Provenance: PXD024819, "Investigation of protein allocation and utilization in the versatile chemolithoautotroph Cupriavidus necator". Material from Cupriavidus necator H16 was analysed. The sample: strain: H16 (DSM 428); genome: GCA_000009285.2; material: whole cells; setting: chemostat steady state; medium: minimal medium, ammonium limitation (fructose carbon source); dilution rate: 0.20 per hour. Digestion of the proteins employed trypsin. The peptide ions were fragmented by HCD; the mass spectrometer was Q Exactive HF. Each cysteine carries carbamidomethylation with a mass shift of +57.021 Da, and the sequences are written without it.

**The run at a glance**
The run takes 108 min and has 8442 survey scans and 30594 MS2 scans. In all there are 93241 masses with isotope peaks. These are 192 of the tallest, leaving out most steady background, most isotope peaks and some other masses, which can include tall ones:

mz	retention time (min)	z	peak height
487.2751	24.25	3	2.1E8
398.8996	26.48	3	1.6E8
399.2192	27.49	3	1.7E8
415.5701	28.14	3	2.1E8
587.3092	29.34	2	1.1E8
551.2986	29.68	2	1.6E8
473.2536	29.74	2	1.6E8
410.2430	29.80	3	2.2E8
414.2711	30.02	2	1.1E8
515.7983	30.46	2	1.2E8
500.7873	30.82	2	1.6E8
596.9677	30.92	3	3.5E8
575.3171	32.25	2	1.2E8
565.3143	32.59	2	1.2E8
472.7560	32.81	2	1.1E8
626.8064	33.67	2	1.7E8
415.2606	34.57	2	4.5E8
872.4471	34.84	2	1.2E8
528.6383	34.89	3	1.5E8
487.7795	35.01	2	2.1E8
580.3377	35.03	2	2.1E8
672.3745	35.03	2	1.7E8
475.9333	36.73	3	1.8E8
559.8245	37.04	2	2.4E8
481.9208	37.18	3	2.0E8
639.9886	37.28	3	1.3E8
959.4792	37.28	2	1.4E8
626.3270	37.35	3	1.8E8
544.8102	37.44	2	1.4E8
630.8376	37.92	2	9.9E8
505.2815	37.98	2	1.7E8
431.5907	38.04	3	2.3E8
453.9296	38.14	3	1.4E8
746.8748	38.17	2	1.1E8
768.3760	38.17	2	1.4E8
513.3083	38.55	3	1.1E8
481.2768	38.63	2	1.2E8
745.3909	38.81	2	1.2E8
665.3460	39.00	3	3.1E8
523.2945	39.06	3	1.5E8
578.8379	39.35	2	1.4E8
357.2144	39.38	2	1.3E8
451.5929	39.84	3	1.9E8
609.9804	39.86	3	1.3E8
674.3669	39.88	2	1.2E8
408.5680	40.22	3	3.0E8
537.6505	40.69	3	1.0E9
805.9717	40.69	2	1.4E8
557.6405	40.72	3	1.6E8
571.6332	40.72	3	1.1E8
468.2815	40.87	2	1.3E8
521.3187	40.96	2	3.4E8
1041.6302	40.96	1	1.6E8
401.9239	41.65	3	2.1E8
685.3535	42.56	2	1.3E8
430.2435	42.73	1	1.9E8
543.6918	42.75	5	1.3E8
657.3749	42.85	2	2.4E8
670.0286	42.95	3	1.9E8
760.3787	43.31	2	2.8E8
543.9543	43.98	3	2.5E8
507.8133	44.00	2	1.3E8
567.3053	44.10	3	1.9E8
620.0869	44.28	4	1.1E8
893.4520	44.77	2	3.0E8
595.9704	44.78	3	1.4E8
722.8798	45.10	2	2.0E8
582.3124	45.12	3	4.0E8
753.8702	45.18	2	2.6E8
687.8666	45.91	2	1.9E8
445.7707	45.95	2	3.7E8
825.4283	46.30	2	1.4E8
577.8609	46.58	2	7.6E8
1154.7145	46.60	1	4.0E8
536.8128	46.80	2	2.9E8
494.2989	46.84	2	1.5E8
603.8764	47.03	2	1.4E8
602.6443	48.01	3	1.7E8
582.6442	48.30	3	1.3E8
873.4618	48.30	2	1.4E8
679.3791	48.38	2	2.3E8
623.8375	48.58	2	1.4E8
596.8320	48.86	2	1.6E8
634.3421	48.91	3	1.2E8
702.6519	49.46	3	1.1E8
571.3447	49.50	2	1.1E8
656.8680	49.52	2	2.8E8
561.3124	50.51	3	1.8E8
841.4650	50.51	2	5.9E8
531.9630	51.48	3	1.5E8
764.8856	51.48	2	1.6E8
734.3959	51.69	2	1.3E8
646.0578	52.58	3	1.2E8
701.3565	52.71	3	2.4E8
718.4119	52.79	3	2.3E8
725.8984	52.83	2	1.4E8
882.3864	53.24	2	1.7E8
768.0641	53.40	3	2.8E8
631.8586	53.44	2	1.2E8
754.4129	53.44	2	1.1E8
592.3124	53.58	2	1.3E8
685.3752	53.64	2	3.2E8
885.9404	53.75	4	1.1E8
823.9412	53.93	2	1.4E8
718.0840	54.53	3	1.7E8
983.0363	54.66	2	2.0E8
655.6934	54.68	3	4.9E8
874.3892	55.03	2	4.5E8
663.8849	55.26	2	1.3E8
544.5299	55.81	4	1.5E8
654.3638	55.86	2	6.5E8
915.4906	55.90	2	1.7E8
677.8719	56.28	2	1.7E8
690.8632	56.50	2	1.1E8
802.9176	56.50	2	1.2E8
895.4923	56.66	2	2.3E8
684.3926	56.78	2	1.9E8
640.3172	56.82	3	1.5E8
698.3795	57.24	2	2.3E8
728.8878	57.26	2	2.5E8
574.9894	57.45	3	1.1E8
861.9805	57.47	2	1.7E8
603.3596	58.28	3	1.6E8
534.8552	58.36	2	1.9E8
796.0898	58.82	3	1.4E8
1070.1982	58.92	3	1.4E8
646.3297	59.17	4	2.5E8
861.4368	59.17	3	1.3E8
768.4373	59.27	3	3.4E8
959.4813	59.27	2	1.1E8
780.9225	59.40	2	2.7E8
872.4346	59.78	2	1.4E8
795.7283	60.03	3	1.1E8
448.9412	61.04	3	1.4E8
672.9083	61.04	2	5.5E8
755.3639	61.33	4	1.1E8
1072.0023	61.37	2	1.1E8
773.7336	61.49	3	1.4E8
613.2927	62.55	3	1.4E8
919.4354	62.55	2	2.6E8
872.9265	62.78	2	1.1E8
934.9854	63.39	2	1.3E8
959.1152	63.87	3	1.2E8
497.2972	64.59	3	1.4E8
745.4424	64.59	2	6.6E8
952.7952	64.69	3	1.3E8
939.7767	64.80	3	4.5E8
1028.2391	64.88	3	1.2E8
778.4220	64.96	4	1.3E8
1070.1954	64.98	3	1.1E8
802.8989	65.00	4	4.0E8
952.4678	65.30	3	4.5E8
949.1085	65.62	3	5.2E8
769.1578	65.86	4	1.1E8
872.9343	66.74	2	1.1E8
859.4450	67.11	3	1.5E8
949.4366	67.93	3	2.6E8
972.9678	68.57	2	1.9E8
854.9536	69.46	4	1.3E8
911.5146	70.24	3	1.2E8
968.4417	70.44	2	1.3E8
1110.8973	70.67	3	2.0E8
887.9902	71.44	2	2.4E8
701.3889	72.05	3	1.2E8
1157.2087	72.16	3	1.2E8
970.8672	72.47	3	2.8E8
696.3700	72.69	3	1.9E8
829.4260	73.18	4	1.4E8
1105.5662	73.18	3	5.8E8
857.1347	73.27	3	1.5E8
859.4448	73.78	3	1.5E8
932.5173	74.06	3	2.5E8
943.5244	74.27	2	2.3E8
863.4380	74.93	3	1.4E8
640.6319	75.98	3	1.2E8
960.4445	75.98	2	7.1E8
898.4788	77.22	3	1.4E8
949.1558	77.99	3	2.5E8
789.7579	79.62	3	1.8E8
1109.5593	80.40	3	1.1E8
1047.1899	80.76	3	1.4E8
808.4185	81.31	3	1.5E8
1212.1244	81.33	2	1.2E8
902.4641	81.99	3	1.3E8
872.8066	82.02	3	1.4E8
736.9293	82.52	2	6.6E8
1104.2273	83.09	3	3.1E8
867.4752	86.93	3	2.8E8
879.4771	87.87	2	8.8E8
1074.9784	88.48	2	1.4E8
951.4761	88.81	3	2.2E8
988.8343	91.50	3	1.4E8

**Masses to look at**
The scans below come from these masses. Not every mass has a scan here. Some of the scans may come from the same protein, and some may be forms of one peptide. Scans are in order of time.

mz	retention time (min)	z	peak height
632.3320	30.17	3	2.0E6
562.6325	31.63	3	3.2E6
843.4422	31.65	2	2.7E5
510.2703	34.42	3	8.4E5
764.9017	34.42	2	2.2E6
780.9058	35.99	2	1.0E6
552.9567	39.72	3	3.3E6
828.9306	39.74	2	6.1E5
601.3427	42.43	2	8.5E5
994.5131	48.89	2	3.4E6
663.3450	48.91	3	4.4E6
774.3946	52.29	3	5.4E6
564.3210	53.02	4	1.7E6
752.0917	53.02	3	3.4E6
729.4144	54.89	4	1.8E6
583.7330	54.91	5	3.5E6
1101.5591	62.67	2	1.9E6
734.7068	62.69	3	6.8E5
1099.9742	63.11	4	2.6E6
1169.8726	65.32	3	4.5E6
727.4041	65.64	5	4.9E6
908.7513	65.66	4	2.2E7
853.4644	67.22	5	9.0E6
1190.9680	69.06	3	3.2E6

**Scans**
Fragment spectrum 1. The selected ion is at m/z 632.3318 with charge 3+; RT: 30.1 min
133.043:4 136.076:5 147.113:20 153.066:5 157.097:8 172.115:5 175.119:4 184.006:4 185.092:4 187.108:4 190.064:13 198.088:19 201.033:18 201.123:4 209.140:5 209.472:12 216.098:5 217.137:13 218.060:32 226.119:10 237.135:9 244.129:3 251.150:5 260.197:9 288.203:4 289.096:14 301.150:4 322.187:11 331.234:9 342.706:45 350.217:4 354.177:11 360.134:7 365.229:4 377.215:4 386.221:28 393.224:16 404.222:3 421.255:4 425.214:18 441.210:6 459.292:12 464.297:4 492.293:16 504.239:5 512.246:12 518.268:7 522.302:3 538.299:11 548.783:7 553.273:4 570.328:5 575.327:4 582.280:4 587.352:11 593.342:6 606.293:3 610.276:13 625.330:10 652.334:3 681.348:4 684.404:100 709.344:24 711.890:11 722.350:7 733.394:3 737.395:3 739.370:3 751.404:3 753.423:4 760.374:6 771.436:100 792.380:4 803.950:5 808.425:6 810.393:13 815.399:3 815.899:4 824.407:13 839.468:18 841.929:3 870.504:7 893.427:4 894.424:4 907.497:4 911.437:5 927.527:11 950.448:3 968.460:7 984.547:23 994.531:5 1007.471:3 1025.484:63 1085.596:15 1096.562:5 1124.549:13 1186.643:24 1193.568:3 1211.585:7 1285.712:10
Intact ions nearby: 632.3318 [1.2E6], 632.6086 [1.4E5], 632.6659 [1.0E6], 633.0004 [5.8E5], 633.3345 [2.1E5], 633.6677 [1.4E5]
Matched peaks:
* 147.113 = y1+
* 260.197 = y2+
* 331.234 = y3+
* 459.292 = y4+
* 587.352 = y5+
* 684.404 = y6+
* 342.706 = y6++
* 771.436 = y7+
* 386.221 = y7++
* 870.504 = y8+
* 927.527 = y9+
* 984.547 = y10+
* 1085.596 = y11+
* 1186.643 = y12+
* 1285.712 = y13+
* 711.890 = y14++
* 803.950 = y16++
* 839.468 = y17++
* 218.060 = b2+
* 289.096 = b3+
* 360.134 = b4+
* 610.276 = b6+
* 709.344 = b7+
* 810.393 = b8+
* 911.437 = b9+
* 968.460 = b10+
* 1025.484 = b11+
* 1124.549 = b12+
* 1211.585 = b13+
* 606.293 = b13++
* 570.328 = y5-NH3+
* 753.423 = y7-H2O+
* 377.215 = y7-H2O++
* 792.380 = b8-H2O+
* 893.427 = b9-H2O+
* 950.448 = b10-H2O+
* 1007.471 = b11-H2O+
* 504.239 = b11-H2O++
* 1193.568 = b13-H2O+
* 190.064 = a2+
* 582.280 = a6+
* 681.348 = a7+
* 1096.562 = a12+
* 157.097 = int(GV)
* 185.092 = int(SP)
* 187.108 = int(VS)
* 198.088 = int(TGG-H2O)
* 201.123 = int(VT)
* 209.140 = int(HV-CO)
* 216.098 = int(TGG)
* 226.119 = int(PQ)
* 237.135 = int(HV)
* 244.129 = int(GVS)
* 251.150 = int(IH)
* 301.150 = int(GGVS)
* 322.187 = int(AIH)
* 350.217 = int(IHV)
* 354.177 = int(PQQ)
* 393.224 = int(AAIH)
* 421.255 = int(AIHV)
* 425.214 = int(PQQA)
* 441.210 = int(SPQQ)
* 538.299 = int(PQQAI)
* 133.043 = C(cam) immonium
* 894.424 = b9-H2O+ iso1
Top candidate: GCAAIHVTTGGVSPQQAIK (very strong)
Source protein: NADH:flavin oxidoreductase / NADH oxidase family (H16_B1142, Q0K241)

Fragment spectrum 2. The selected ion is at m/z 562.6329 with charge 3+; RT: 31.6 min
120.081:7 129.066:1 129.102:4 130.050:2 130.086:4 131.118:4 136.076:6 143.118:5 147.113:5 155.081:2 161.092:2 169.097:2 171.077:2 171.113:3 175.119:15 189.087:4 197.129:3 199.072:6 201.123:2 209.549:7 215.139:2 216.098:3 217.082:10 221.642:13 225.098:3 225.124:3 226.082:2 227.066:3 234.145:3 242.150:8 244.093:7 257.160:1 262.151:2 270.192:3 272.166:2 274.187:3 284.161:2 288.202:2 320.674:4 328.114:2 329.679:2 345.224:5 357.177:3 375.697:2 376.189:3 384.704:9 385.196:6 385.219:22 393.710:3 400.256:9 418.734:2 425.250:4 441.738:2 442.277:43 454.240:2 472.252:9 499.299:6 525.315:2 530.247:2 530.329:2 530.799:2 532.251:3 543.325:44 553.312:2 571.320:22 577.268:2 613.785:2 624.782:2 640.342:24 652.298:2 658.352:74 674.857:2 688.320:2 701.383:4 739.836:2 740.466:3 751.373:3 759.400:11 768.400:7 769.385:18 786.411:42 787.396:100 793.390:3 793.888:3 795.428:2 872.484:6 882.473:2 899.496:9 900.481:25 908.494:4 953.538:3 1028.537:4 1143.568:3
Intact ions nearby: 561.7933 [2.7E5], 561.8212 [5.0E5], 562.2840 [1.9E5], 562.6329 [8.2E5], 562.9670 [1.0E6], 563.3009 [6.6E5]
Matched peaks:
* 175.119 = y1+
* 274.187 = y2+
* 345.224 = y3+
* 442.277 = y4+
* 221.642 = y4++
* 543.325 = y5+
* 272.166 = y5++
* 786.411 = y7+
* 393.710 = y7++
* 899.496 = y8+
* 270.192 = b2+
* 385.219 = b3+
* 472.252 = b4+
* 571.320 = b5+
* 658.352 = b6+
* 329.679 = b6++
* 787.396 = b7+
* 900.481 = b8+
* 1028.537 = b9+
* 1143.568 = b10+
* 257.160 = y2-NH3+
* 425.250 = y4-NH3+
* 525.315 = y5-H2O+
* 768.400 = y7-H2O+
* 384.704 = y7-H2O++
* 454.240 = b4-H2O+
* 553.312 = b5-H2O+
* 640.342 = b6-H2O+
* 320.674 = b6-H2O++
* 769.385 = b7-H2O+
* 385.196 = b7-H2O++
* 882.473 = b8-H2O+
* 441.738 = b8-H2O++
* 759.400 = a7+
* 872.484 = a8+
* 143.118 = int(AV-CO)
* 169.097 = int(PA)
* 171.113 = int(AV)
* 189.087 = int(SE-CO)
* 199.072 = int(SE-H2O)
* 216.098 = int(QD-CO)
* 217.082 = int(SE)
* 242.150 = int(LQ)
* 244.093 = int(QD)
* 357.177 = int(LQD)
Top candidate: RIN(+0.98)SVSELQDTPAVR (strong)
Source protein: Large ribosomal subunit protein uL30 (rpmD, Q0K637)

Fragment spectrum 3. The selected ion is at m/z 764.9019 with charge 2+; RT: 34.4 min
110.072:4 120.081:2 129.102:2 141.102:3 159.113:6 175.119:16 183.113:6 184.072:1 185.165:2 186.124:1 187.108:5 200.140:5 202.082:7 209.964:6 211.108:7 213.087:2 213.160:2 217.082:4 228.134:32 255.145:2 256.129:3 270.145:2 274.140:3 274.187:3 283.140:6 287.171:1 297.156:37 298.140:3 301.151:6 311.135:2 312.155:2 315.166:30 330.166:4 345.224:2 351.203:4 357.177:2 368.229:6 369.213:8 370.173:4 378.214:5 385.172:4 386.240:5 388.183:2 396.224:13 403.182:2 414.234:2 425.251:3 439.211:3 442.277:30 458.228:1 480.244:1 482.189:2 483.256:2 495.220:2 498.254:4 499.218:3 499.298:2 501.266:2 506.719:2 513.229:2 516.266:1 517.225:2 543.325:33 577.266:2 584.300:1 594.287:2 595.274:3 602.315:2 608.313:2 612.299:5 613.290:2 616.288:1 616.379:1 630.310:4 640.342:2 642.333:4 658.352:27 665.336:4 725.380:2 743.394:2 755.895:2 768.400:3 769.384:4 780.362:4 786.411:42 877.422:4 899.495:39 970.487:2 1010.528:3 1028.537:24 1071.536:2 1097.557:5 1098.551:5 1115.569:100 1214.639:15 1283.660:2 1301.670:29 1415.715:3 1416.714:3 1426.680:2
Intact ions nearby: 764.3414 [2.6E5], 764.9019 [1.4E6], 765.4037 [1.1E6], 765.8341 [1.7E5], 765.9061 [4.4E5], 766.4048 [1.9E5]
Compared with scan 2, this peptide measures about 157.09 Da lighter. Shared peaks include scan 2's y1+, y2+, y3+, y4+, y5+, y7+ and y8+. Moved by the same mass: that scan's b3+ to 228.134 (b2+ here), b4+ to 315.166 (b3+ here), b5+ to 414.234 (b4+ here), b6+ to 501.266 (b5+ here), b7+ to 630.310 (b6+ here).
Matched peaks:
* 175.119 = y1+
* 274.187 = y2+
* 345.224 = y3+
* 442.277 = y4+
* 543.325 = y5+
* 658.352 = y6+
* 786.411 = y7+
* 899.495 = y8+
* 1028.537 = y9+
* 1115.569 = y10+
* 1214.639 = y11+
* 1301.670 = y12+
* 1415.715 = y13+
* 228.134 = b2+
* 315.166 = b3+
* 414.234 = b4+
* 501.266 = b5+
* 630.310 = b6+
* 743.394 = b7+
* 425.251 = y4-NH3+
* 640.342 = y6-H2O+
* 768.400 = y7-H2O+
* 769.384 = y7-NH3+
* 1010.528 = y9-H2O+
* 1097.557 = y10-H2O+
* 1098.551 = y10-NH3+
* 1283.660 = y12-H2O+
* 642.333 = y12-H2O++
* 211.108 = b2-NH3+
* 297.156 = b3-H2O+
* 298.140 = b3-NH3+
* 396.224 = b4-H2O+
* 483.256 = b5-H2O+
* 612.299 = b6-H2O+
* 725.380 = b7-H2O+
* 200.140 = a2+
* 287.171 = a3+
* 386.240 = a4+
* 602.315 = a6+
* 755.895 = p-H2O++
* 159.113 = int(SV-CO)
* 184.072 = int(NS-H2O)
* 187.108 = int(SV)
* 202.082 = int(NS)
* 217.082 = int(SE)
* 256.129 = int(SVS-H2O)
* 270.145 = int(TPA)
* 274.140 = int(SVS)
* 283.140 = int(NSV-H2O)
* 301.151 = int(NSV)
* 312.155 = int(SEL-H2O)
* 330.166 = int(SEL)
* 357.177 = int(LQD)
* 369.213 = int(TPAV)
* 385.172 = int(DTPA)
* 388.183 = int(NSVS)
* 403.182 = int(SVSE)
* 458.228 = int(SELQ)
* 1416.714 = y13+ iso1
Top candidate: INSVSELQDTPAVR (very strong)
Source protein: Large ribosomal subunit protein uL30 (rpmD, Q0K637)

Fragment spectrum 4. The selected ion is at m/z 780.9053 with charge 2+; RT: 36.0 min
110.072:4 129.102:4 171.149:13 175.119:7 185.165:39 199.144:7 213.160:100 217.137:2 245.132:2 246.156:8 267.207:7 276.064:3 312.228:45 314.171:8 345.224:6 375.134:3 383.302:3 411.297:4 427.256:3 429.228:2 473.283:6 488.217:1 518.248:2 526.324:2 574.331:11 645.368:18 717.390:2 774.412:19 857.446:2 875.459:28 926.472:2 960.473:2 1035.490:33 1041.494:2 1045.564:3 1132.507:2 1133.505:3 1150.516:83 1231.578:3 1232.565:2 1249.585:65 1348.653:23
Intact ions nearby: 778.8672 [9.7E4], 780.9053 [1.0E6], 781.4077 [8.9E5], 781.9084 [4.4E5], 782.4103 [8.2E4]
Matched peaks:
* 175.119 = y1+
* 246.156 = y2+
* 345.224 = y3+
* 473.283 = y4+
* 574.331 = y5+
* 645.368 = y6+
* 774.412 = y7+
* 875.459 = y8+
* 1035.490 = y9+
* 518.248 = y9++
* 1150.516 = y10+
* 1249.585 = y11+
* 1348.653 = y12+
* 213.160 = b2+
* 312.228 = b3+
* 411.297 = b4+
* 526.324 = b5+
* 857.446 = y8-H2O+
* 429.228 = y8-H2O++
* 1132.507 = y10-H2O+
* 1231.578 = y11-H2O+
* 1232.565 = y11-NH3+
* 185.165 = a2+
* 383.302 = a4+
* 171.149 = int(VV-CO)
* 199.144 = int(VV)
* 276.064 = int(DC)
* 314.171 = int(VVD)
* 375.134 = int(VDC)
* 427.256 = int(LVVD)
* 1133.505 = y10-H2O+ iso1
Top candidate: VLVVDCTEATQVAR (very strong)
Source protein: Dephospho-CoA kinase (coaE, Q0K6N9)

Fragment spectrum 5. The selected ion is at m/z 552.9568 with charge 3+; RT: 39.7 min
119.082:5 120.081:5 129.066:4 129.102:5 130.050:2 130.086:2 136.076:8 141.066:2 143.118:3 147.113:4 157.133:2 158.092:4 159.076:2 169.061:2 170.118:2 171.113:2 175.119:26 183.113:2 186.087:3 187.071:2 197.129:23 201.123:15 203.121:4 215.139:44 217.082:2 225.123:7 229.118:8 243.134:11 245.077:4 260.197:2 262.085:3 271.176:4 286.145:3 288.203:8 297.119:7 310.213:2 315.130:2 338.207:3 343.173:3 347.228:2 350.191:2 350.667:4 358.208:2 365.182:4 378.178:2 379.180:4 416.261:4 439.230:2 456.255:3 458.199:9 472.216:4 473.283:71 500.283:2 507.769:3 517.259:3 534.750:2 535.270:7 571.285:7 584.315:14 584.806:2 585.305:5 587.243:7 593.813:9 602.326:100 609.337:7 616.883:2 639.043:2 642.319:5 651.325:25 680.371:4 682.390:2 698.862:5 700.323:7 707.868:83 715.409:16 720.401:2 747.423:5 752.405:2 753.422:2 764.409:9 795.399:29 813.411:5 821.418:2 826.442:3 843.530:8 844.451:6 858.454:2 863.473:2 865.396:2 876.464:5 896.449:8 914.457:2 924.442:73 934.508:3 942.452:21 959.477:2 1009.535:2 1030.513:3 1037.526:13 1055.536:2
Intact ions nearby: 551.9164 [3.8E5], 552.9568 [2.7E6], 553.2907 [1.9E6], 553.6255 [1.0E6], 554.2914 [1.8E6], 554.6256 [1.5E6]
Matched peaks:
* 175.119 = y1+
* 288.203 = y2+
* 416.261 = y3+
* 473.283 = y4+
* 602.326 = y5+
* 715.409 = y6+
* 358.208 = y6++
* 844.451 = y7+
* 959.477 = y8+
* 1030.513 = y9+
* 593.813 = y10++
* 651.325 = y11++
* 707.868 = y12++
* 764.409 = y13++
* 243.134 = b2+
* 813.411 = b7+
* 942.452 = b8+
* 1055.536 = b9+
* 158.092 = y1-NH3+
* 271.176 = y2-NH3+
* 456.255 = y4-NH3+
* 584.315 = y5-H2O+
* 826.442 = y7-H2O+
* 584.806 = y10-H2O++
* 642.319 = y11-H2O++
* 698.862 = y12-H2O++
* 225.123 = b2-H2O+
* 338.207 = b3-H2O+
* 609.337 = b5-H2O+
* 680.371 = b6-H2O+
* 795.399 = b7-H2O+
* 924.442 = b8-H2O+
* 1037.526 = b9-H2O+
* 215.139 = a2+
* 914.457 = a8+
* 159.076 = int(AD-CO)
* 186.087 = int(GQ)
* 187.071 = int(AD)
* 201.123 = int(LD-CO)
* 217.082 = int(DE-CO)
* 229.118 = int(LD)
* 245.077 = int(DE)
* 297.119 = int(EGQ-H2O)
* 315.130 = int(EGQ)
* 343.173 = int(DRA)
* 458.199 = int(DRAD)
* 472.216 = int(RADE)
Top candidate: ELLDRADEIEGQLR (very strong)
Source protein: Chaperone SurA (surA, Q0KEA9)

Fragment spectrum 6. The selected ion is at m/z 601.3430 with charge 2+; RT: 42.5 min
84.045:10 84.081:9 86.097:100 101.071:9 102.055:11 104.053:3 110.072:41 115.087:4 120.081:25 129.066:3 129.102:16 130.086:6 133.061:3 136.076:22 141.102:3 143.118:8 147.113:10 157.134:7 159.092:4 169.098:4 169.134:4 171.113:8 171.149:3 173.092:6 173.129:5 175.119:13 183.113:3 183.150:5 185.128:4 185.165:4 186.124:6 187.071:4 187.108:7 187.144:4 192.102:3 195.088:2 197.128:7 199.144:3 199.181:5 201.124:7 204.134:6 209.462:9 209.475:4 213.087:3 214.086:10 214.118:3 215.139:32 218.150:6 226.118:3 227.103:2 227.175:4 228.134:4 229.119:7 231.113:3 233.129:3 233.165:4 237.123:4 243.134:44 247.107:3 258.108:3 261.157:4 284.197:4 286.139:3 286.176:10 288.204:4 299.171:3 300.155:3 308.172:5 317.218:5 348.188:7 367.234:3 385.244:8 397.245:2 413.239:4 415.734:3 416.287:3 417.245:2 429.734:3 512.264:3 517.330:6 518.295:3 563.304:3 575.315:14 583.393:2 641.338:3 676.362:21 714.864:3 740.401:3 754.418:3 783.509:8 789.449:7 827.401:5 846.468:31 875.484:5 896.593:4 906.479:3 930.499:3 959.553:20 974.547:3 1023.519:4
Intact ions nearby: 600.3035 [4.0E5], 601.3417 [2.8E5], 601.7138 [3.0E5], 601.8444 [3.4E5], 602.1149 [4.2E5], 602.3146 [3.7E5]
Matched peaks:
* 147.113 = y1+
* 204.134 = y2+
* 348.188 = y4+
* 518.295 = y6+
* 575.315 = y7+
* 676.362 = y8+
* 789.449 = y9+
* 846.468 = y10+
* 959.553 = y11+
* 243.134 = b2+
* 413.239 = b4+
* 129.102 = y1-H2O+
* 130.086 = y1-NH3+
* 186.124 = y2-H2O+
* 187.108 = y2-NH3+
* 215.139 = a2+
* 385.244 = a4+
* 284.197 = int(IGL)
* 300.155 = int(EIG)
* 84.045 = E-H2O immonium
* 84.081 = K-NH3 immonium
* 86.097 = L/I immonium
* 102.055 = E immonium
Top candidate: LEIGLTGGIGSGK (very strong)
Source protein: Dephospho-CoA kinase (coaE, Q0K6N9)
Probable second peptide in the scan: LGGHLVSGHVDGLGEVVHFAPVGESHELR/5 at m/z 601.71, with b2+ 171.113, y1+ 175.119, b3+ 228.134, y2+ 288.204, y3+ 417.245, y5+ 641.338, y7+ 827.401, y9+ 1023.519

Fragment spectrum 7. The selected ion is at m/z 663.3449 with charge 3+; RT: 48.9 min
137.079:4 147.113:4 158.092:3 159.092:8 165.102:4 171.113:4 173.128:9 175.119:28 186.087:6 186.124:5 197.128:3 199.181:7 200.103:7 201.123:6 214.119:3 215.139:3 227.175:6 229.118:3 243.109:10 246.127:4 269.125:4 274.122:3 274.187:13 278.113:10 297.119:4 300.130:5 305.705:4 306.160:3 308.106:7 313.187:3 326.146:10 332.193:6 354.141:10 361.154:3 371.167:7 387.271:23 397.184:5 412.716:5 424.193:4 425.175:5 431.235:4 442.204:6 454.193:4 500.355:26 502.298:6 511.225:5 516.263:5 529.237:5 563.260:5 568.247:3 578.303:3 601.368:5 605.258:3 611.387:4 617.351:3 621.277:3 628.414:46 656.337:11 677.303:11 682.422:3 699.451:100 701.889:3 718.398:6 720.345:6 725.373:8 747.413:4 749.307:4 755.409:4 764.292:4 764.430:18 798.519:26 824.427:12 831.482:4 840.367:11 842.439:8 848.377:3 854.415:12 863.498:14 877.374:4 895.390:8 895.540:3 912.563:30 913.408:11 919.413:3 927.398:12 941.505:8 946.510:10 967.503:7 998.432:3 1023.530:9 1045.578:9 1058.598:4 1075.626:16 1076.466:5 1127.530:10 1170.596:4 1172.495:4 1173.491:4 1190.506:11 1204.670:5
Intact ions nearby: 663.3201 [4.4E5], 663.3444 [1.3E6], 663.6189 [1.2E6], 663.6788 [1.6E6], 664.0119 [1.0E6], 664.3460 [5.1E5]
Matched peaks:
* 175.119 = y1+
* 274.187 = y2+
* 387.271 = y3+
* 500.355 = y4+
* 628.414 = y5+
* 699.451 = y6+
* 798.519 = y7+
* 912.563 = y8+
* 1075.626 = y9+
* 1204.670 = y10+
* 701.889 = y12++
* 243.109 = b3+
* 300.130 = b4+
* 371.167 = b5+
* 442.204 = b6+
* 529.237 = b7+
* 913.408 = b11+
* 1076.466 = b12+
* 1190.506 = b13+
* 158.092 = y1-NH3+
* 611.387 = y5-NH3+
* 682.422 = y6-NH3+
* 895.540 = y8-NH3+
* 1058.598 = y9-NH3+
* 354.141 = b5-NH3+
* 424.193 = b6-H2O+
* 425.175 = b6-NH3+
* 511.225 = b7-H2O+
* 568.247 = b8-H2O+
* 895.390 = b11-H2O+
* 1172.495 = b13-H2O+
* 1173.491 = b13-NH3+
* 171.113 = int(VA)
* 186.087 = int(GQ)
* 186.124 = int(NV-CO)
* 199.181 = int(IL-CO)
* 200.103 = int(AQ)
* 214.119 = int(NV)
* 227.175 = int(IL)
* 278.113 = int(YN)
* 313.187 = int(AQI)
* 605.258 = int(PTEYN)
Top candidate: GGQGAASGPTEYNVAQILVR (very strong)
Source protein: Chaperone SurA (surA, Q0KEA9)

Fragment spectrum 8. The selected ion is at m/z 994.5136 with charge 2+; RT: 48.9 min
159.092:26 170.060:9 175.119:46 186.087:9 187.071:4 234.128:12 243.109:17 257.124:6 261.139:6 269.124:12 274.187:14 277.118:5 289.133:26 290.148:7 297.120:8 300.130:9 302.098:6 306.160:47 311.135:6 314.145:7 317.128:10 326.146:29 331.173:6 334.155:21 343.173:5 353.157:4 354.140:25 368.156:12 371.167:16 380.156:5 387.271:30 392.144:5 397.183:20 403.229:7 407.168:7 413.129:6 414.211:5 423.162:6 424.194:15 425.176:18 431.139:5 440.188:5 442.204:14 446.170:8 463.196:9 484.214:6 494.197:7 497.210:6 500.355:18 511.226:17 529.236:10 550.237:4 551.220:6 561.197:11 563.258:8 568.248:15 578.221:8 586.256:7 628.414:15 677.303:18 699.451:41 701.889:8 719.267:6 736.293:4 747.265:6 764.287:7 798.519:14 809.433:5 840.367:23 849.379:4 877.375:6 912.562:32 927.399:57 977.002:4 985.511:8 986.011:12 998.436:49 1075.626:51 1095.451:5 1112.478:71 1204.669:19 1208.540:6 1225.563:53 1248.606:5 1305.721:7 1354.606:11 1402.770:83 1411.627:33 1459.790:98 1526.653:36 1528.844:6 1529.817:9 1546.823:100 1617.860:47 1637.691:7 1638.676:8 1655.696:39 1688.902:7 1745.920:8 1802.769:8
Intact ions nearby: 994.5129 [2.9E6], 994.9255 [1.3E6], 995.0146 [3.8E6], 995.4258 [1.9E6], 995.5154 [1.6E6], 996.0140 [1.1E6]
Same neutral mass as scan 7, at another charge and at about the same time. Recurring here: that scan's y4+, y5+, y6+, y7+, y8+, y9+, y10+ and y12++.
Matched peaks:
* 175.119 = y1+
* 274.187 = y2+
* 387.271 = y3+
* 500.355 = y4+
* 628.414 = y5+
* 699.451 = y6+
* 798.519 = y7+
* 912.562 = y8+
* 1075.626 = y9+
* 1204.669 = y10+
* 1305.721 = y11+
* 1402.770 = y12+
* 701.889 = y12++
* 1459.790 = y13+
* 1546.823 = y14+
* 1617.860 = y15+
* 809.433 = y15++
* 1688.902 = y16+
* 1745.920 = y17+
* 243.109 = b3+
* 300.130 = b4+
* 371.167 = b5+
* 442.204 = b6+
* 529.236 = b7+
* 586.256 = b8+
* 353.157 = b5-H2O+
* 354.140 = b5-NH3+
* 424.194 = b6-H2O+
* 425.176 = b6-NH3+
* 511.226 = b7-H2O+
* 568.248 = b8-H2O+
* 343.173 = a5+
* 414.211 = a6+
* 985.511 = p-H2O++
* 186.087 = int(GQ)
* 257.124 = int(QGA)
* 314.145 = int(GQGA)
* 986.011 = p-H2O++ iso1
Top candidate: GGQGAASGPTEYNVAQILVR (very strong)
Source protein: Chaperone SurA (surA, Q0KEA9)

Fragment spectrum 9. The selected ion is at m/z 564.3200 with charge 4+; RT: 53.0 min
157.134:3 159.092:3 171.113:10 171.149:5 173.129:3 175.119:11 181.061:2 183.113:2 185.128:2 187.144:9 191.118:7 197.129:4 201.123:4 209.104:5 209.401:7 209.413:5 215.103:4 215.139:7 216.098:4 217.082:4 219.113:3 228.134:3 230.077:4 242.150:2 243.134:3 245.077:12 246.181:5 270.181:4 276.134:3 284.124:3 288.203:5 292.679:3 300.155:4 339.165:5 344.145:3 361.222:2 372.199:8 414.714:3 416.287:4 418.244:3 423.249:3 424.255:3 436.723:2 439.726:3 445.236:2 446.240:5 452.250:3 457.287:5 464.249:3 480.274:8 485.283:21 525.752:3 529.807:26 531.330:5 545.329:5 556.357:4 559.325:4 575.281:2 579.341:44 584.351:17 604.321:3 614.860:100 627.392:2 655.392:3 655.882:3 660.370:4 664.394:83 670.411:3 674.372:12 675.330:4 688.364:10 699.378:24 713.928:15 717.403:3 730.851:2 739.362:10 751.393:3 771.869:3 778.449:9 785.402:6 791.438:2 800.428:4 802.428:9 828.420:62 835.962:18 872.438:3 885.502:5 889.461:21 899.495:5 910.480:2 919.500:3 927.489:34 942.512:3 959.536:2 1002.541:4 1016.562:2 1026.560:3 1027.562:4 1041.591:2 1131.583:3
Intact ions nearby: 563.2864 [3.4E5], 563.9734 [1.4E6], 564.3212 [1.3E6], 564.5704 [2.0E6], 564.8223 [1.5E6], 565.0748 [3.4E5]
Matched peaks:
* 175.119 = y1+
* 423.249 = y7++
* 959.536 = y8+
* 480.274 = y8++
* 529.807 = y9++
* 579.341 = y10++
* 614.860 = y11++
* 664.394 = y12++
* 713.928 = y13++
* 778.449 = y14++
* 835.962 = y15++
* 885.502 = y16++
* 372.199 = b3+
* 485.283 = b4+
* 584.351 = b5+
* 292.679 = b5++
* 699.378 = b6+
* 828.420 = b7+
* 414.714 = b7++
* 927.489 = b8+
* 464.249 = b8++
* 1026.560 = b9+
* 627.392 = y5-NH3+
* 942.512 = y8-NH3+
* 655.392 = y12-H2O++
* 655.882 = y12-NH3++
* 457.287 = a4+
* 556.357 = a5+
* 800.428 = a7+
* 899.495 = a8+
* 171.113 = int(VA)
* 187.144 = int(IT-CO)
* 197.129 = int(IT-H2O)
* 215.103 = int(VD)
* 215.139 = int(IT)
* 216.098 = int(SQ)
* 217.082 = int(DE-CO)
* 242.150 = int(QL)
* 245.077 = int(DE)
* 270.181 = int(VVA)
* 344.145 = int(VDE)
* 1027.562 = b9+ iso1
Top candidate: RSQLVDEVVAVVNNSVITRR (very strong)
Source protein: Chaperone SurA (surA, Q0KEA9)

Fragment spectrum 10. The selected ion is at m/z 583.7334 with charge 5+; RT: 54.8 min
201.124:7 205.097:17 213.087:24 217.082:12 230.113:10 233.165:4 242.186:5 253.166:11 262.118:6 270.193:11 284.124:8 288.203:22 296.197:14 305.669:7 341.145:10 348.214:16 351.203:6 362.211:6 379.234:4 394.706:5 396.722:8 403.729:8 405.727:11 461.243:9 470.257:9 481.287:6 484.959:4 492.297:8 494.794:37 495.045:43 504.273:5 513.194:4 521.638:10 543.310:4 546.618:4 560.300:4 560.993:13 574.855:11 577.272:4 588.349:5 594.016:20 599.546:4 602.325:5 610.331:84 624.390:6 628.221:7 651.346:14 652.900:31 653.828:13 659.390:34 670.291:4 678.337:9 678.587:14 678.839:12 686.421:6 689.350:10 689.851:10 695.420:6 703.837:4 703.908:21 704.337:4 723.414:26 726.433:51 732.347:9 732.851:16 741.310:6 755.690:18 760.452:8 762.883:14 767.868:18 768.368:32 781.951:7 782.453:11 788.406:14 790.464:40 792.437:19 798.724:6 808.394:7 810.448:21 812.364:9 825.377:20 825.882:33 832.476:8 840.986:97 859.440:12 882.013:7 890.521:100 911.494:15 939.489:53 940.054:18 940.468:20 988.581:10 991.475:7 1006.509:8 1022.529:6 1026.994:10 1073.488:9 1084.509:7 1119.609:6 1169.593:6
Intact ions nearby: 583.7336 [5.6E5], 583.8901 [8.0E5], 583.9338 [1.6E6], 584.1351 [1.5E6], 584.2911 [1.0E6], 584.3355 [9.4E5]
Matched peaks:
* 574.855 = y9++
* 624.390 = y10++
* 652.900 = y11++
* 726.433 = y12++
* 790.464 = y13++
* 840.986 = y14++
* 560.993 = y14+++
* 890.521 = y15++
* 594.016 = y15+++
* 940.054 = y16++
* 988.581 = y17++
* 659.390 = y17+++
* 270.193 = b2+
* 481.287 = b4+
* 610.331 = b5+
* 305.669 = b5++
* 723.414 = b6+
* 362.211 = b6++
* 810.448 = b7+
* 405.727 = b7++
* 939.489 = b8+
* 781.951 = y13-NH3++
* 832.476 = y14-NH3++
* 882.013 = y15-NH3++
* 253.166 = b2-NH3+
* 792.437 = b7-H2O+
* 396.722 = b7-H2O++
* 461.243 = b8-H2O++
* 695.420 = a6+
* 782.453 = a7+
* 911.494 = a8+
* 201.124 = int(IS)
* 205.097 = int(FG)
* 217.082 = int(SE)
* 230.113 = int(TQ)
* 296.197 = int(PVV)
* 341.145 = int(PNE)
Top candidate: LRPNEISEPVVTQFGVHLIQVLNRR (very strong)
Source protein: Chaperone SurA (surA, Q0KEA9)

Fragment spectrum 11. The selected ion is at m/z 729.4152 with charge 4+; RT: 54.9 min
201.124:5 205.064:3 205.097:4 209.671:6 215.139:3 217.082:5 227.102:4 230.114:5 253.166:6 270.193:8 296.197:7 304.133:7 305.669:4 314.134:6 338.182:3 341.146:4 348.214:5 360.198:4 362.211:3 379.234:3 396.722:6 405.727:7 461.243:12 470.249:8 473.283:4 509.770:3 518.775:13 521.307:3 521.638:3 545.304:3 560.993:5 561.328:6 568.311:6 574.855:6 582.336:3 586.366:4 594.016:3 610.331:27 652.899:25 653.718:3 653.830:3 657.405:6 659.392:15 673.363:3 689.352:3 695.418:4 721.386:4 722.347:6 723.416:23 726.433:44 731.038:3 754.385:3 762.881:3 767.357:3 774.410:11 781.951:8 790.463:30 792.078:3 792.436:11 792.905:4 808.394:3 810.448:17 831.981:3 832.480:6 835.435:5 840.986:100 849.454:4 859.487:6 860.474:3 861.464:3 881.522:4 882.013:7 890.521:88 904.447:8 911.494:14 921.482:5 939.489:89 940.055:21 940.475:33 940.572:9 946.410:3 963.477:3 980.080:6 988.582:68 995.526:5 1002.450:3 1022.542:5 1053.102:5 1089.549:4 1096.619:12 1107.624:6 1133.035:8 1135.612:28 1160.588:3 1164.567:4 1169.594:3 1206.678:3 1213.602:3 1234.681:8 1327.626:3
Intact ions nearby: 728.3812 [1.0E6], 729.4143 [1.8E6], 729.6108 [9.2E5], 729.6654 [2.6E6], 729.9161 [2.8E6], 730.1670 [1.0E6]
The same neutral mass as scan 10, at another charge and at about the same time. The peaks in common include scan 10's y13++, y14++, y14+++, y15++, y15+++, y16++, y17++ and y17+++.
Matched peaks:
* 574.855 = y9++
* 652.899 = y11++
* 726.433 = y12++
* 790.463 = y13++
* 840.986 = y14++
* 560.993 = y14+++
* 890.521 = y15++
* 594.016 = y15+++
* 940.055 = y16++
* 988.582 = y17++
* 659.392 = y17+++
* 1053.102 = y18++
* 1096.619 = y19++
* 270.193 = b2+
* 610.331 = b5+
* 305.669 = b5++
* 723.416 = b6+
* 362.211 = b6++
* 810.448 = b7+
* 405.727 = b7++
* 939.489 = b8+
* 470.249 = b8++
* 518.775 = b9++
* 1135.612 = b10+
* 568.311 = b10++
* 1234.681 = b11+
* 781.951 = y13-NH3++
* 831.981 = y14-H2O++
* 832.480 = y14-NH3++
* 882.013 = y15-NH3++
* 253.166 = b2-NH3+
* 792.436 = b7-H2O+
* 396.722 = b7-H2O++
* 921.482 = b8-H2O+
* 461.243 = b8-H2O++
* 509.770 = b9-H2O++
* 582.336 = a5+
* 695.418 = a6+
* 911.494 = a8+
* 1107.624 = a10+
* 1206.678 = a11+
* 201.124 = int(IS)
* 205.097 = int(FG)
* 217.082 = int(SE)
* 227.102 = int(EP)
* 230.114 = int(TQ)
* 296.197 = int(PVV)
* 314.134 = int(SEP)
* 341.146 = int(PNE)
* 561.328 = y14+++ iso1
Top candidate: LRPNEISEPVVTQFGVHLIQVLNRR (very strong)
Source protein: Chaperone SurA (surA, Q0KEA9)
Probable second peptide in the scan: HENVLEIGAGSGYMAALLANR/3 at m/z 729.37, with y3+ 360.198, y4+ 473.283, y5+ 586.366, y6+ 657.405, b6+ 722.347, b7+ 835.435, y8+ 859.487, y9+ 1022.542, b12+ 1164.567, b13+ 1327.626

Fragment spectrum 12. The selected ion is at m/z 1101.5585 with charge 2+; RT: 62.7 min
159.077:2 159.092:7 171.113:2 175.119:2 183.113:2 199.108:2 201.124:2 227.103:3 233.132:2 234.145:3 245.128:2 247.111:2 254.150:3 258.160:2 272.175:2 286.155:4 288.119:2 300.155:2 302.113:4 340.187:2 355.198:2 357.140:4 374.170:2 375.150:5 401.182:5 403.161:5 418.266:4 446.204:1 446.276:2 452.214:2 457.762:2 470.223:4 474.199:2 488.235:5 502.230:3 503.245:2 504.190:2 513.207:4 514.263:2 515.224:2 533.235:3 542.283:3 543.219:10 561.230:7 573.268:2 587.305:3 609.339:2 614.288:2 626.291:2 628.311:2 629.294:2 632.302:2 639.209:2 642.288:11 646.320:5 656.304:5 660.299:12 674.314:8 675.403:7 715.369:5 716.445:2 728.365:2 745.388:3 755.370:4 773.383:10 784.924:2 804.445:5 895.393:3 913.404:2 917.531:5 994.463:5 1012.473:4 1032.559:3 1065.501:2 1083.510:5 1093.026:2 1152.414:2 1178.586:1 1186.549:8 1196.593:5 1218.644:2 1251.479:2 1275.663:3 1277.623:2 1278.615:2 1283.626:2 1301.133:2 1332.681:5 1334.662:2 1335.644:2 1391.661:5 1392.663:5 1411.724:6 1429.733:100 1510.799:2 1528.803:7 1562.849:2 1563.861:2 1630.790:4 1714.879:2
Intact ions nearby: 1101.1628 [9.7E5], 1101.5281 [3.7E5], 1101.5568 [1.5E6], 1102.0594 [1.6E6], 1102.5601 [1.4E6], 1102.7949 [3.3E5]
Matched peaks:
* 234.145 = y2+
* 418.266 = y4+
* 675.403 = y7+
* 804.445 = y8+
* 917.531 = y9+
* 1032.559 = y10+
* 1218.644 = y11+
* 1275.663 = y12+
* 1332.681 = y13+
* 1429.733 = y14+
* 715.369 = y14++
* 1528.803 = y15+
* 1714.879 = y16+
* 201.124 = b2+
* 488.235 = b5+
* 674.314 = b6+
* 773.383 = b7+
* 1411.724 = y14-H2O+
* 1510.799 = y15-H2O+
* 183.113 = b2-H2O+
* 254.150 = b3-H2O+
* 355.198 = b4-H2O+
* 470.223 = b5-H2O+
* 656.304 = b6-H2O+
* 755.370 = b7-H2O+
* 646.320 = a6+
* 745.388 = a7+
* 159.077 = int(SA)
* 171.113 = int(VA)
* 258.160 = int(WV-CO)
* 286.155 = int(WV)
* 288.119 = int(ATD)
* 300.155 = int(IEG)
* 302.113 = int(DW)
* 375.150 = int(SATD)
* 401.182 = int(DWV)
* 403.161 = int(TDW)
* 474.199 = int(ATDW)
* 502.230 = int(TDWV)
* 513.207 = int(PGGWD)
* 626.291 = int(PGGWDI)
* 159.092 = W immonium
Top candidate: ISATDWVPGGWDIEGTVALSK (very strong)
Source protein: NADH:flavin oxidoreductase / NADH oxidase family (H16_B1142, Q0K241)

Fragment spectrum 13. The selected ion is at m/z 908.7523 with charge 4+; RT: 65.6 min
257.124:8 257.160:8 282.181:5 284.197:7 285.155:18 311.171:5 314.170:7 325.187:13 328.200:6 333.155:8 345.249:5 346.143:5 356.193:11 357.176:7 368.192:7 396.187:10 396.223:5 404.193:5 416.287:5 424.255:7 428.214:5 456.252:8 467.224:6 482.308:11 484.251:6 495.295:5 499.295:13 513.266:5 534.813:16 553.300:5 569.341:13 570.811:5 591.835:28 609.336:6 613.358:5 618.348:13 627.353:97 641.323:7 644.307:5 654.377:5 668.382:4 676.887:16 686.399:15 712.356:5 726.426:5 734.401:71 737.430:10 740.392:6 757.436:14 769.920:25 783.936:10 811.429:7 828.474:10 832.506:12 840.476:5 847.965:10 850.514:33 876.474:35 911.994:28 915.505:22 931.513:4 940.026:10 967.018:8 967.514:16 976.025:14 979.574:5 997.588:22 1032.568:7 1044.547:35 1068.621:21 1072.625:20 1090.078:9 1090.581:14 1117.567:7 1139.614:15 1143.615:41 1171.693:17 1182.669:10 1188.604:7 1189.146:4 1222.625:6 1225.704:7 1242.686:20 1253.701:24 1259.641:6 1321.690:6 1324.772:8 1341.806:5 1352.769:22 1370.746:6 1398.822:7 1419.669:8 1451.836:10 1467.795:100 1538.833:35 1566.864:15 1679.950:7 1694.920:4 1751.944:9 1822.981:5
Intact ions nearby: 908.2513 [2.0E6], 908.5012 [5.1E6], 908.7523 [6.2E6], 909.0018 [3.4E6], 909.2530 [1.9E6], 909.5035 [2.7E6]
Matched peaks:
* 345.249 = y3+
* 482.308 = y4+
* 686.399 = y6+
* 757.436 = y7+
* 828.474 = y8+
* 915.505 = y9+
* 1044.547 = y10+
* 1143.615 = y11+
* 1242.686 = y12+
* 1370.746 = y13+
* 1467.795 = y14+
* 734.401 = y14++
* 1538.833 = y15+
* 769.920 = y15++
* 1694.920 = y17+
* 847.965 = y17++
* 1751.944 = y18+
* 876.474 = y18++
* 1822.981 = y19+
* 911.994 = y19++
* 976.025 = y20++
* 1032.568 = y21++
* 1090.078 = y22++
* 1139.614 = y23++
* 1189.146 = y24++
* 456.252 = b4+
* 569.341 = b5+
* 737.430 = b7+
* 850.514 = b8+
* 997.588 = b9+
* 499.295 = b9++
* 1068.621 = b10+
* 534.813 = b10++
* 1182.669 = b11+
* 591.835 = b11++
* 1253.701 = b12+
* 627.353 = b12++
* 1352.769 = b13+
* 676.887 = b13++
* 1451.836 = b14+
* 726.426 = b14++
* 1566.864 = b15+
* 783.936 = b15++
* 1679.950 = b16+
* 840.476 = b16++
* 940.026 = b18++
* 967.018 = y20-H2O++
* 967.514 = y20-NH3++
* 325.187 = b6-NH3++
* 832.506 = b8-H2O+
* 979.574 = b9-H2O+
* 618.348 = b12-H2O++
* 931.513 = b18-NH3++
* 1225.704 = a12+
* 1324.772 = a13+
* 257.124 = int(ANA)
* 282.181 = int(LPA)
* 285.155 = int(NAV)
* 314.170 = int(VVD)
* 333.155 = int(FAN)
* 356.193 = int(ANAV)
* 357.176 = int(DLQ)
* 396.223 = int(VAPQ)
* 404.193 = int(FANA)
* 424.255 = int(PQVV)
* 428.214 = int(DLQA)
* 553.300 = int(PQVVE)
* 1090.581 = y22++ iso1
Top candidate: EIGRLPALFANAVVDLQAGGVAPQVVESAAGFHVVK as its M+2 isotope (very strong)
Source protein: Chaperone SurA (surA, Q0KEA9)

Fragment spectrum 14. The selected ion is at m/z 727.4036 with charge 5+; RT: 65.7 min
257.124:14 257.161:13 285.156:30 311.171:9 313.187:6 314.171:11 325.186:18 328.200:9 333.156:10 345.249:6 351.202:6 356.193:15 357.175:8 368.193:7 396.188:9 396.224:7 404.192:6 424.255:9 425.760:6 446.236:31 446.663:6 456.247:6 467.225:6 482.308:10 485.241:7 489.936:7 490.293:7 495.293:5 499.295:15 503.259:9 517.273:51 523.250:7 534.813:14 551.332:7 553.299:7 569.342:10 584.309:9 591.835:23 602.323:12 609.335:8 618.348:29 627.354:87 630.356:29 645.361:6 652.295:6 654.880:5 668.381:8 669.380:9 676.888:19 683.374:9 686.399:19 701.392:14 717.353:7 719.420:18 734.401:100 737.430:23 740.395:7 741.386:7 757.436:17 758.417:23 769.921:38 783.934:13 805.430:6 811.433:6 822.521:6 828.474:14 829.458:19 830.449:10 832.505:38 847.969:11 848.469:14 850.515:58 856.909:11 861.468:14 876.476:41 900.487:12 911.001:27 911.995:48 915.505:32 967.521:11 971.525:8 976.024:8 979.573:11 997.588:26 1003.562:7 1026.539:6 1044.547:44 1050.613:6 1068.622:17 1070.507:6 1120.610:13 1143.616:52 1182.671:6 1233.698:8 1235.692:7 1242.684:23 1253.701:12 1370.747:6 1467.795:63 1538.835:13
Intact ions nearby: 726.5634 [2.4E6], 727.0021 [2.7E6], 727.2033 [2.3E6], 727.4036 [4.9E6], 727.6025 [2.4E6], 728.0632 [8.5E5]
Matched peaks:
* 345.249 = y3+
* 482.308 = y4+
* 686.399 = y6+
* 757.436 = y7+
* 828.474 = y8+
* 915.505 = y9+
* 1044.547 = y10+
* 1143.616 = y11+
* 1242.684 = y12+
* 1370.747 = y13+
* 1467.795 = y14+
* 734.401 = y14++
* 489.936 = y14+++
* 1538.835 = y15+
* 769.921 = y15++
* 847.969 = y17++
* 876.476 = y18++
* 911.995 = y19++
* 976.024 = y20++
* 569.342 = b5+
* 737.430 = b7+
* 850.515 = b8+
* 425.760 = b8++
* 997.588 = b9+
* 499.295 = b9++
* 1068.622 = b10+
* 534.813 = b10++
* 1182.671 = b11+
* 591.835 = b11++
* 1253.701 = b12+
* 627.354 = b12++
* 676.888 = b13++
* 783.934 = b15++
* 1026.539 = y10-H2O+
* 551.332 = b5-H2O+
* 325.186 = b6-NH3++
* 719.420 = b7-H2O+
* 832.505 = b8-H2O+
* 979.573 = b9-H2O+
* 490.293 = b9-H2O++
* 1050.613 = b10-H2O+
* 1235.692 = b12-H2O+
* 618.348 = b12-H2O++
* 668.381 = b13-NH3++
* 822.521 = a8+
* 257.124 = int(ANA)
* 285.156 = int(NAV)
* 313.187 = int(LQA)
* 314.171 = int(VVD)
* 333.156 = int(FAN)
* 356.193 = int(ANAV)
* 357.175 = int(DLQ)
* 396.224 = int(VAPQ)
* 404.192 = int(FANA)
* 424.255 = int(PQVV)
* 456.247 = int(VDLQ)
* 553.299 = int(PQVVE)
* 848.469 = y17++ iso1
Top candidate: EIGRLPALFANAVVDLQAGGVAPQVVESAAGFHVVK as its M+3 isotope (very strong)
Source protein: Chaperone SurA (surA, Q0KEA9)

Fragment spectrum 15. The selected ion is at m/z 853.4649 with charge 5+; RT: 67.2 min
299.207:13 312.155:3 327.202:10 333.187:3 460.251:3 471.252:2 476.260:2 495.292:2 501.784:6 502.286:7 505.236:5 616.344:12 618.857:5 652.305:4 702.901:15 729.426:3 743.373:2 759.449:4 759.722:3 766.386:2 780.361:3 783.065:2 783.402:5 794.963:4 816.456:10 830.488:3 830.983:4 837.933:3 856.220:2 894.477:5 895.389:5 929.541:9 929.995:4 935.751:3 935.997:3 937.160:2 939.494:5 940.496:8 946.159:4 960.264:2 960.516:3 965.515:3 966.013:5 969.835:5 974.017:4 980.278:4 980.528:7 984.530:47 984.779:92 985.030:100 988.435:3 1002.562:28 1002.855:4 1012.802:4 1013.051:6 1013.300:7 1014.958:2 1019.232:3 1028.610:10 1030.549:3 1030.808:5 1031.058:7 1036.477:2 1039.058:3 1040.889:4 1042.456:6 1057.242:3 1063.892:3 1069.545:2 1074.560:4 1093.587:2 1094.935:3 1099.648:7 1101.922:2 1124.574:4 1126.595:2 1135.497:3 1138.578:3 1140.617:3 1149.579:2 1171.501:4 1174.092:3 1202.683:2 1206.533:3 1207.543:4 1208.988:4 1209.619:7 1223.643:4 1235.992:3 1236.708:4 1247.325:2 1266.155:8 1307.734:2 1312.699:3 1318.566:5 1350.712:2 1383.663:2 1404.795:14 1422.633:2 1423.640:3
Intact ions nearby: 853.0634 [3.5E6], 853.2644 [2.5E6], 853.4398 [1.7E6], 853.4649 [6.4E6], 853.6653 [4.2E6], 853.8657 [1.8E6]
Matched peaks: none made
Top candidate: unidentified

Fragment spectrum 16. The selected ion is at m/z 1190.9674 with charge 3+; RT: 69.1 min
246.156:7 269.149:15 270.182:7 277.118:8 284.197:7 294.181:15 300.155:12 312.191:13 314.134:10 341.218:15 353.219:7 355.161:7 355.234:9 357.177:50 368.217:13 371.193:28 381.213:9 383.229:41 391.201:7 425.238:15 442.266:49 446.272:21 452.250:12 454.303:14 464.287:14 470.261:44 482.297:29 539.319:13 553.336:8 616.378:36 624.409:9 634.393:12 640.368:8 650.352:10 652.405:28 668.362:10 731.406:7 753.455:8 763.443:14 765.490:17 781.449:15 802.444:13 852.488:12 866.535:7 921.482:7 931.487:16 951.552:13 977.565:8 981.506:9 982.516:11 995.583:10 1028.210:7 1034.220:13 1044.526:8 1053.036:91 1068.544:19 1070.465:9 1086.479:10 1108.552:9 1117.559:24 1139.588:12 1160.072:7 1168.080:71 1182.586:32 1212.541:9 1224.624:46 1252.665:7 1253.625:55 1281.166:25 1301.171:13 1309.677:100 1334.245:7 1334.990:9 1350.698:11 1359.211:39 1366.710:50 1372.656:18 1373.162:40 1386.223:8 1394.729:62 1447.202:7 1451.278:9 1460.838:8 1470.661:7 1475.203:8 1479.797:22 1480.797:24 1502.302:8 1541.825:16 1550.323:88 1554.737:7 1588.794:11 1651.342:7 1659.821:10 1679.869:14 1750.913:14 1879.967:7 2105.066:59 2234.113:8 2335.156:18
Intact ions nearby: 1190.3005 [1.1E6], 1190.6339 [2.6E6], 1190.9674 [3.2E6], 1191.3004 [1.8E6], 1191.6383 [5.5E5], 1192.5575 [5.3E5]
Matched peaks:
* 246.156 = y2+
* 446.272 = y4+
* 616.378 = y6+
* 731.406 = y7+
* 802.444 = y8+
* 931.487 = y9+
* 1068.544 = y10+
* 1182.586 = y11+
* 1253.625 = y12+
* 1366.710 = y13+
* 1479.797 = y14+
* 1679.869 = y16+
* 1750.913 = y17+
* 2105.066 = y20+
* 1053.036 = y20++
* 2234.113 = y21+
* 1117.559 = y21++
* 2335.156 = y22+
* 1168.080 = y22++
* 1224.624 = y23++
* 1281.166 = y24++
* 1309.677 = y25++
* 1359.211 = y26++
* 1394.729 = y27++
* 1451.278 = y28++
* 1550.323 = y30++
* 300.155 = b3+
* 357.177 = b4+
* 470.261 = b5+
* 668.362 = b7+
* 781.449 = b8+
* 852.488 = b9+
* 951.552 = b10+
* 1044.526 = y20-NH3++
* 1108.552 = y21-H2O++
* 1301.171 = y25-NH3++
* 1350.698 = y26-NH3++
* 1386.223 = y27-NH3++
* 452.250 = b5-H2O+
* 650.352 = b7-H2O+
* 763.443 = b8-H2O+
* 442.266 = a5+
* 640.368 = a7+
* 753.455 = a8+
* 270.182 = int(VGL)
* 284.197 = int(IAV)
* 294.181 = int(LPT-H2O)
* 312.191 = int(LPT)
* 341.218 = int(IAVG)
* 355.161 = int(PEQ)
* 383.229 = int(PTIA)
* 482.297 = int(PTIAV)
* 539.319 = int(PTIAVG)
* 1480.797 = y14+ iso1
Top candidate: AEVGLPTIAVGLITEPEQAEAIIANHEADAVSLAR as its M+2 isotope (very strong)
Source protein: NADH:flavin oxidoreductase / NADH oxidase family (H16_B1142, Q0K241)

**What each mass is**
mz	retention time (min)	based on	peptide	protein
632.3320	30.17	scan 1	GCAAIHVTTGGVSPQQAIK	NADH:flavin oxidoreductase / NADH oxidase family (Q0K241)
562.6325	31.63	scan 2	RIN(+0.98)SVSELQDTPAVR	rpmD
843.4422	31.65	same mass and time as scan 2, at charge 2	RIN(+0.98)SVSELQDTPAVR	rpmD
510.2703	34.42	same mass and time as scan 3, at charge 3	INSVSELQDTPAVR	rpmD
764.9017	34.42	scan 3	INSVSELQDTPAVR	rpmD
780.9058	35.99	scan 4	VLVVDCTEATQVAR	coaE
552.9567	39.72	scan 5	ELLDRADEIEGQLR	surA
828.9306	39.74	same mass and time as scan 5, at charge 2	ELLDRADEIEGQLR	surA
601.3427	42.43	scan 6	LEIGLTGGIGSGK	coaE
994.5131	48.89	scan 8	GGQGAASGPTEYNVAQILVR	surA
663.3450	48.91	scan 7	GGQGAASGPTEYNVAQILVR	surA
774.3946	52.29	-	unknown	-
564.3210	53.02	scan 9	RSQLVDEVVAVVNNSVITRR	surA
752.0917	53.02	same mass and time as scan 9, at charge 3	RSQLVDEVVAVVNNSVITRR	surA
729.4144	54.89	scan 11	LRPNEISEPVVTQFGVHLIQVLNRR	surA
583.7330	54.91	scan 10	LRPNEISEPVVTQFGVHLIQVLNRR	surA
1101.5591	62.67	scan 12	ISATDWVPGGWDIEGTVALSK	NADH:flavin oxidoreductase / NADH oxidase family (Q0K241)
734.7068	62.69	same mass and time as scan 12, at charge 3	ISATDWVPGGWDIEGTVALSK	NADH:flavin oxidoreductase / NADH oxidase family (Q0K241)
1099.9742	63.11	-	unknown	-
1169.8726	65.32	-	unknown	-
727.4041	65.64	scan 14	EIGRLPALFANAVVDLQAGGVAPQVVESAAGFHVVK as its M+3 isotope	surA
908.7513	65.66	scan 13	EIGRLPALFANAVVDLQAGGVAPQVVESAAGFHVVK as its M+2 isotope	surA
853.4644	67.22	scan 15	unknown	-
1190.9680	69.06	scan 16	AEVGLPTIAVGLITEPEQAEAIIANHEADAVSLAR as its M+2 isotope	NADH:flavin oxidoreductase / NADH oxidase family (Q0K241)

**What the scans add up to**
- Scans 1, 12 and 16: 3 peptides of NADH:flavin oxidoreductase / NADH oxidase family (H16_B1142, Q0K241). These scans cover residues 232-252, 258-276 and 291-325 of its 371 residues.
- Scans 2 and 3: 2 peptides of Large ribosomal subunit protein uL30 (rpmD, Q0K637). These scans cover residues 32-46 of its 60 residues.
- Scans 4 and 6: 2 peptides of Dephospho-CoA kinase (coaE, Q0K6N9). These scans cover residues 2-14 and 131-144 of its 208 residues.
- Scans 5, 7, 8, 9, 10, 11, 13 and 14: 5 peptides of Chaperone SurA (surA, Q0KEA9). These scans cover residues 75-108, 219-238, 291-326 and 420-444 of its 491 residues.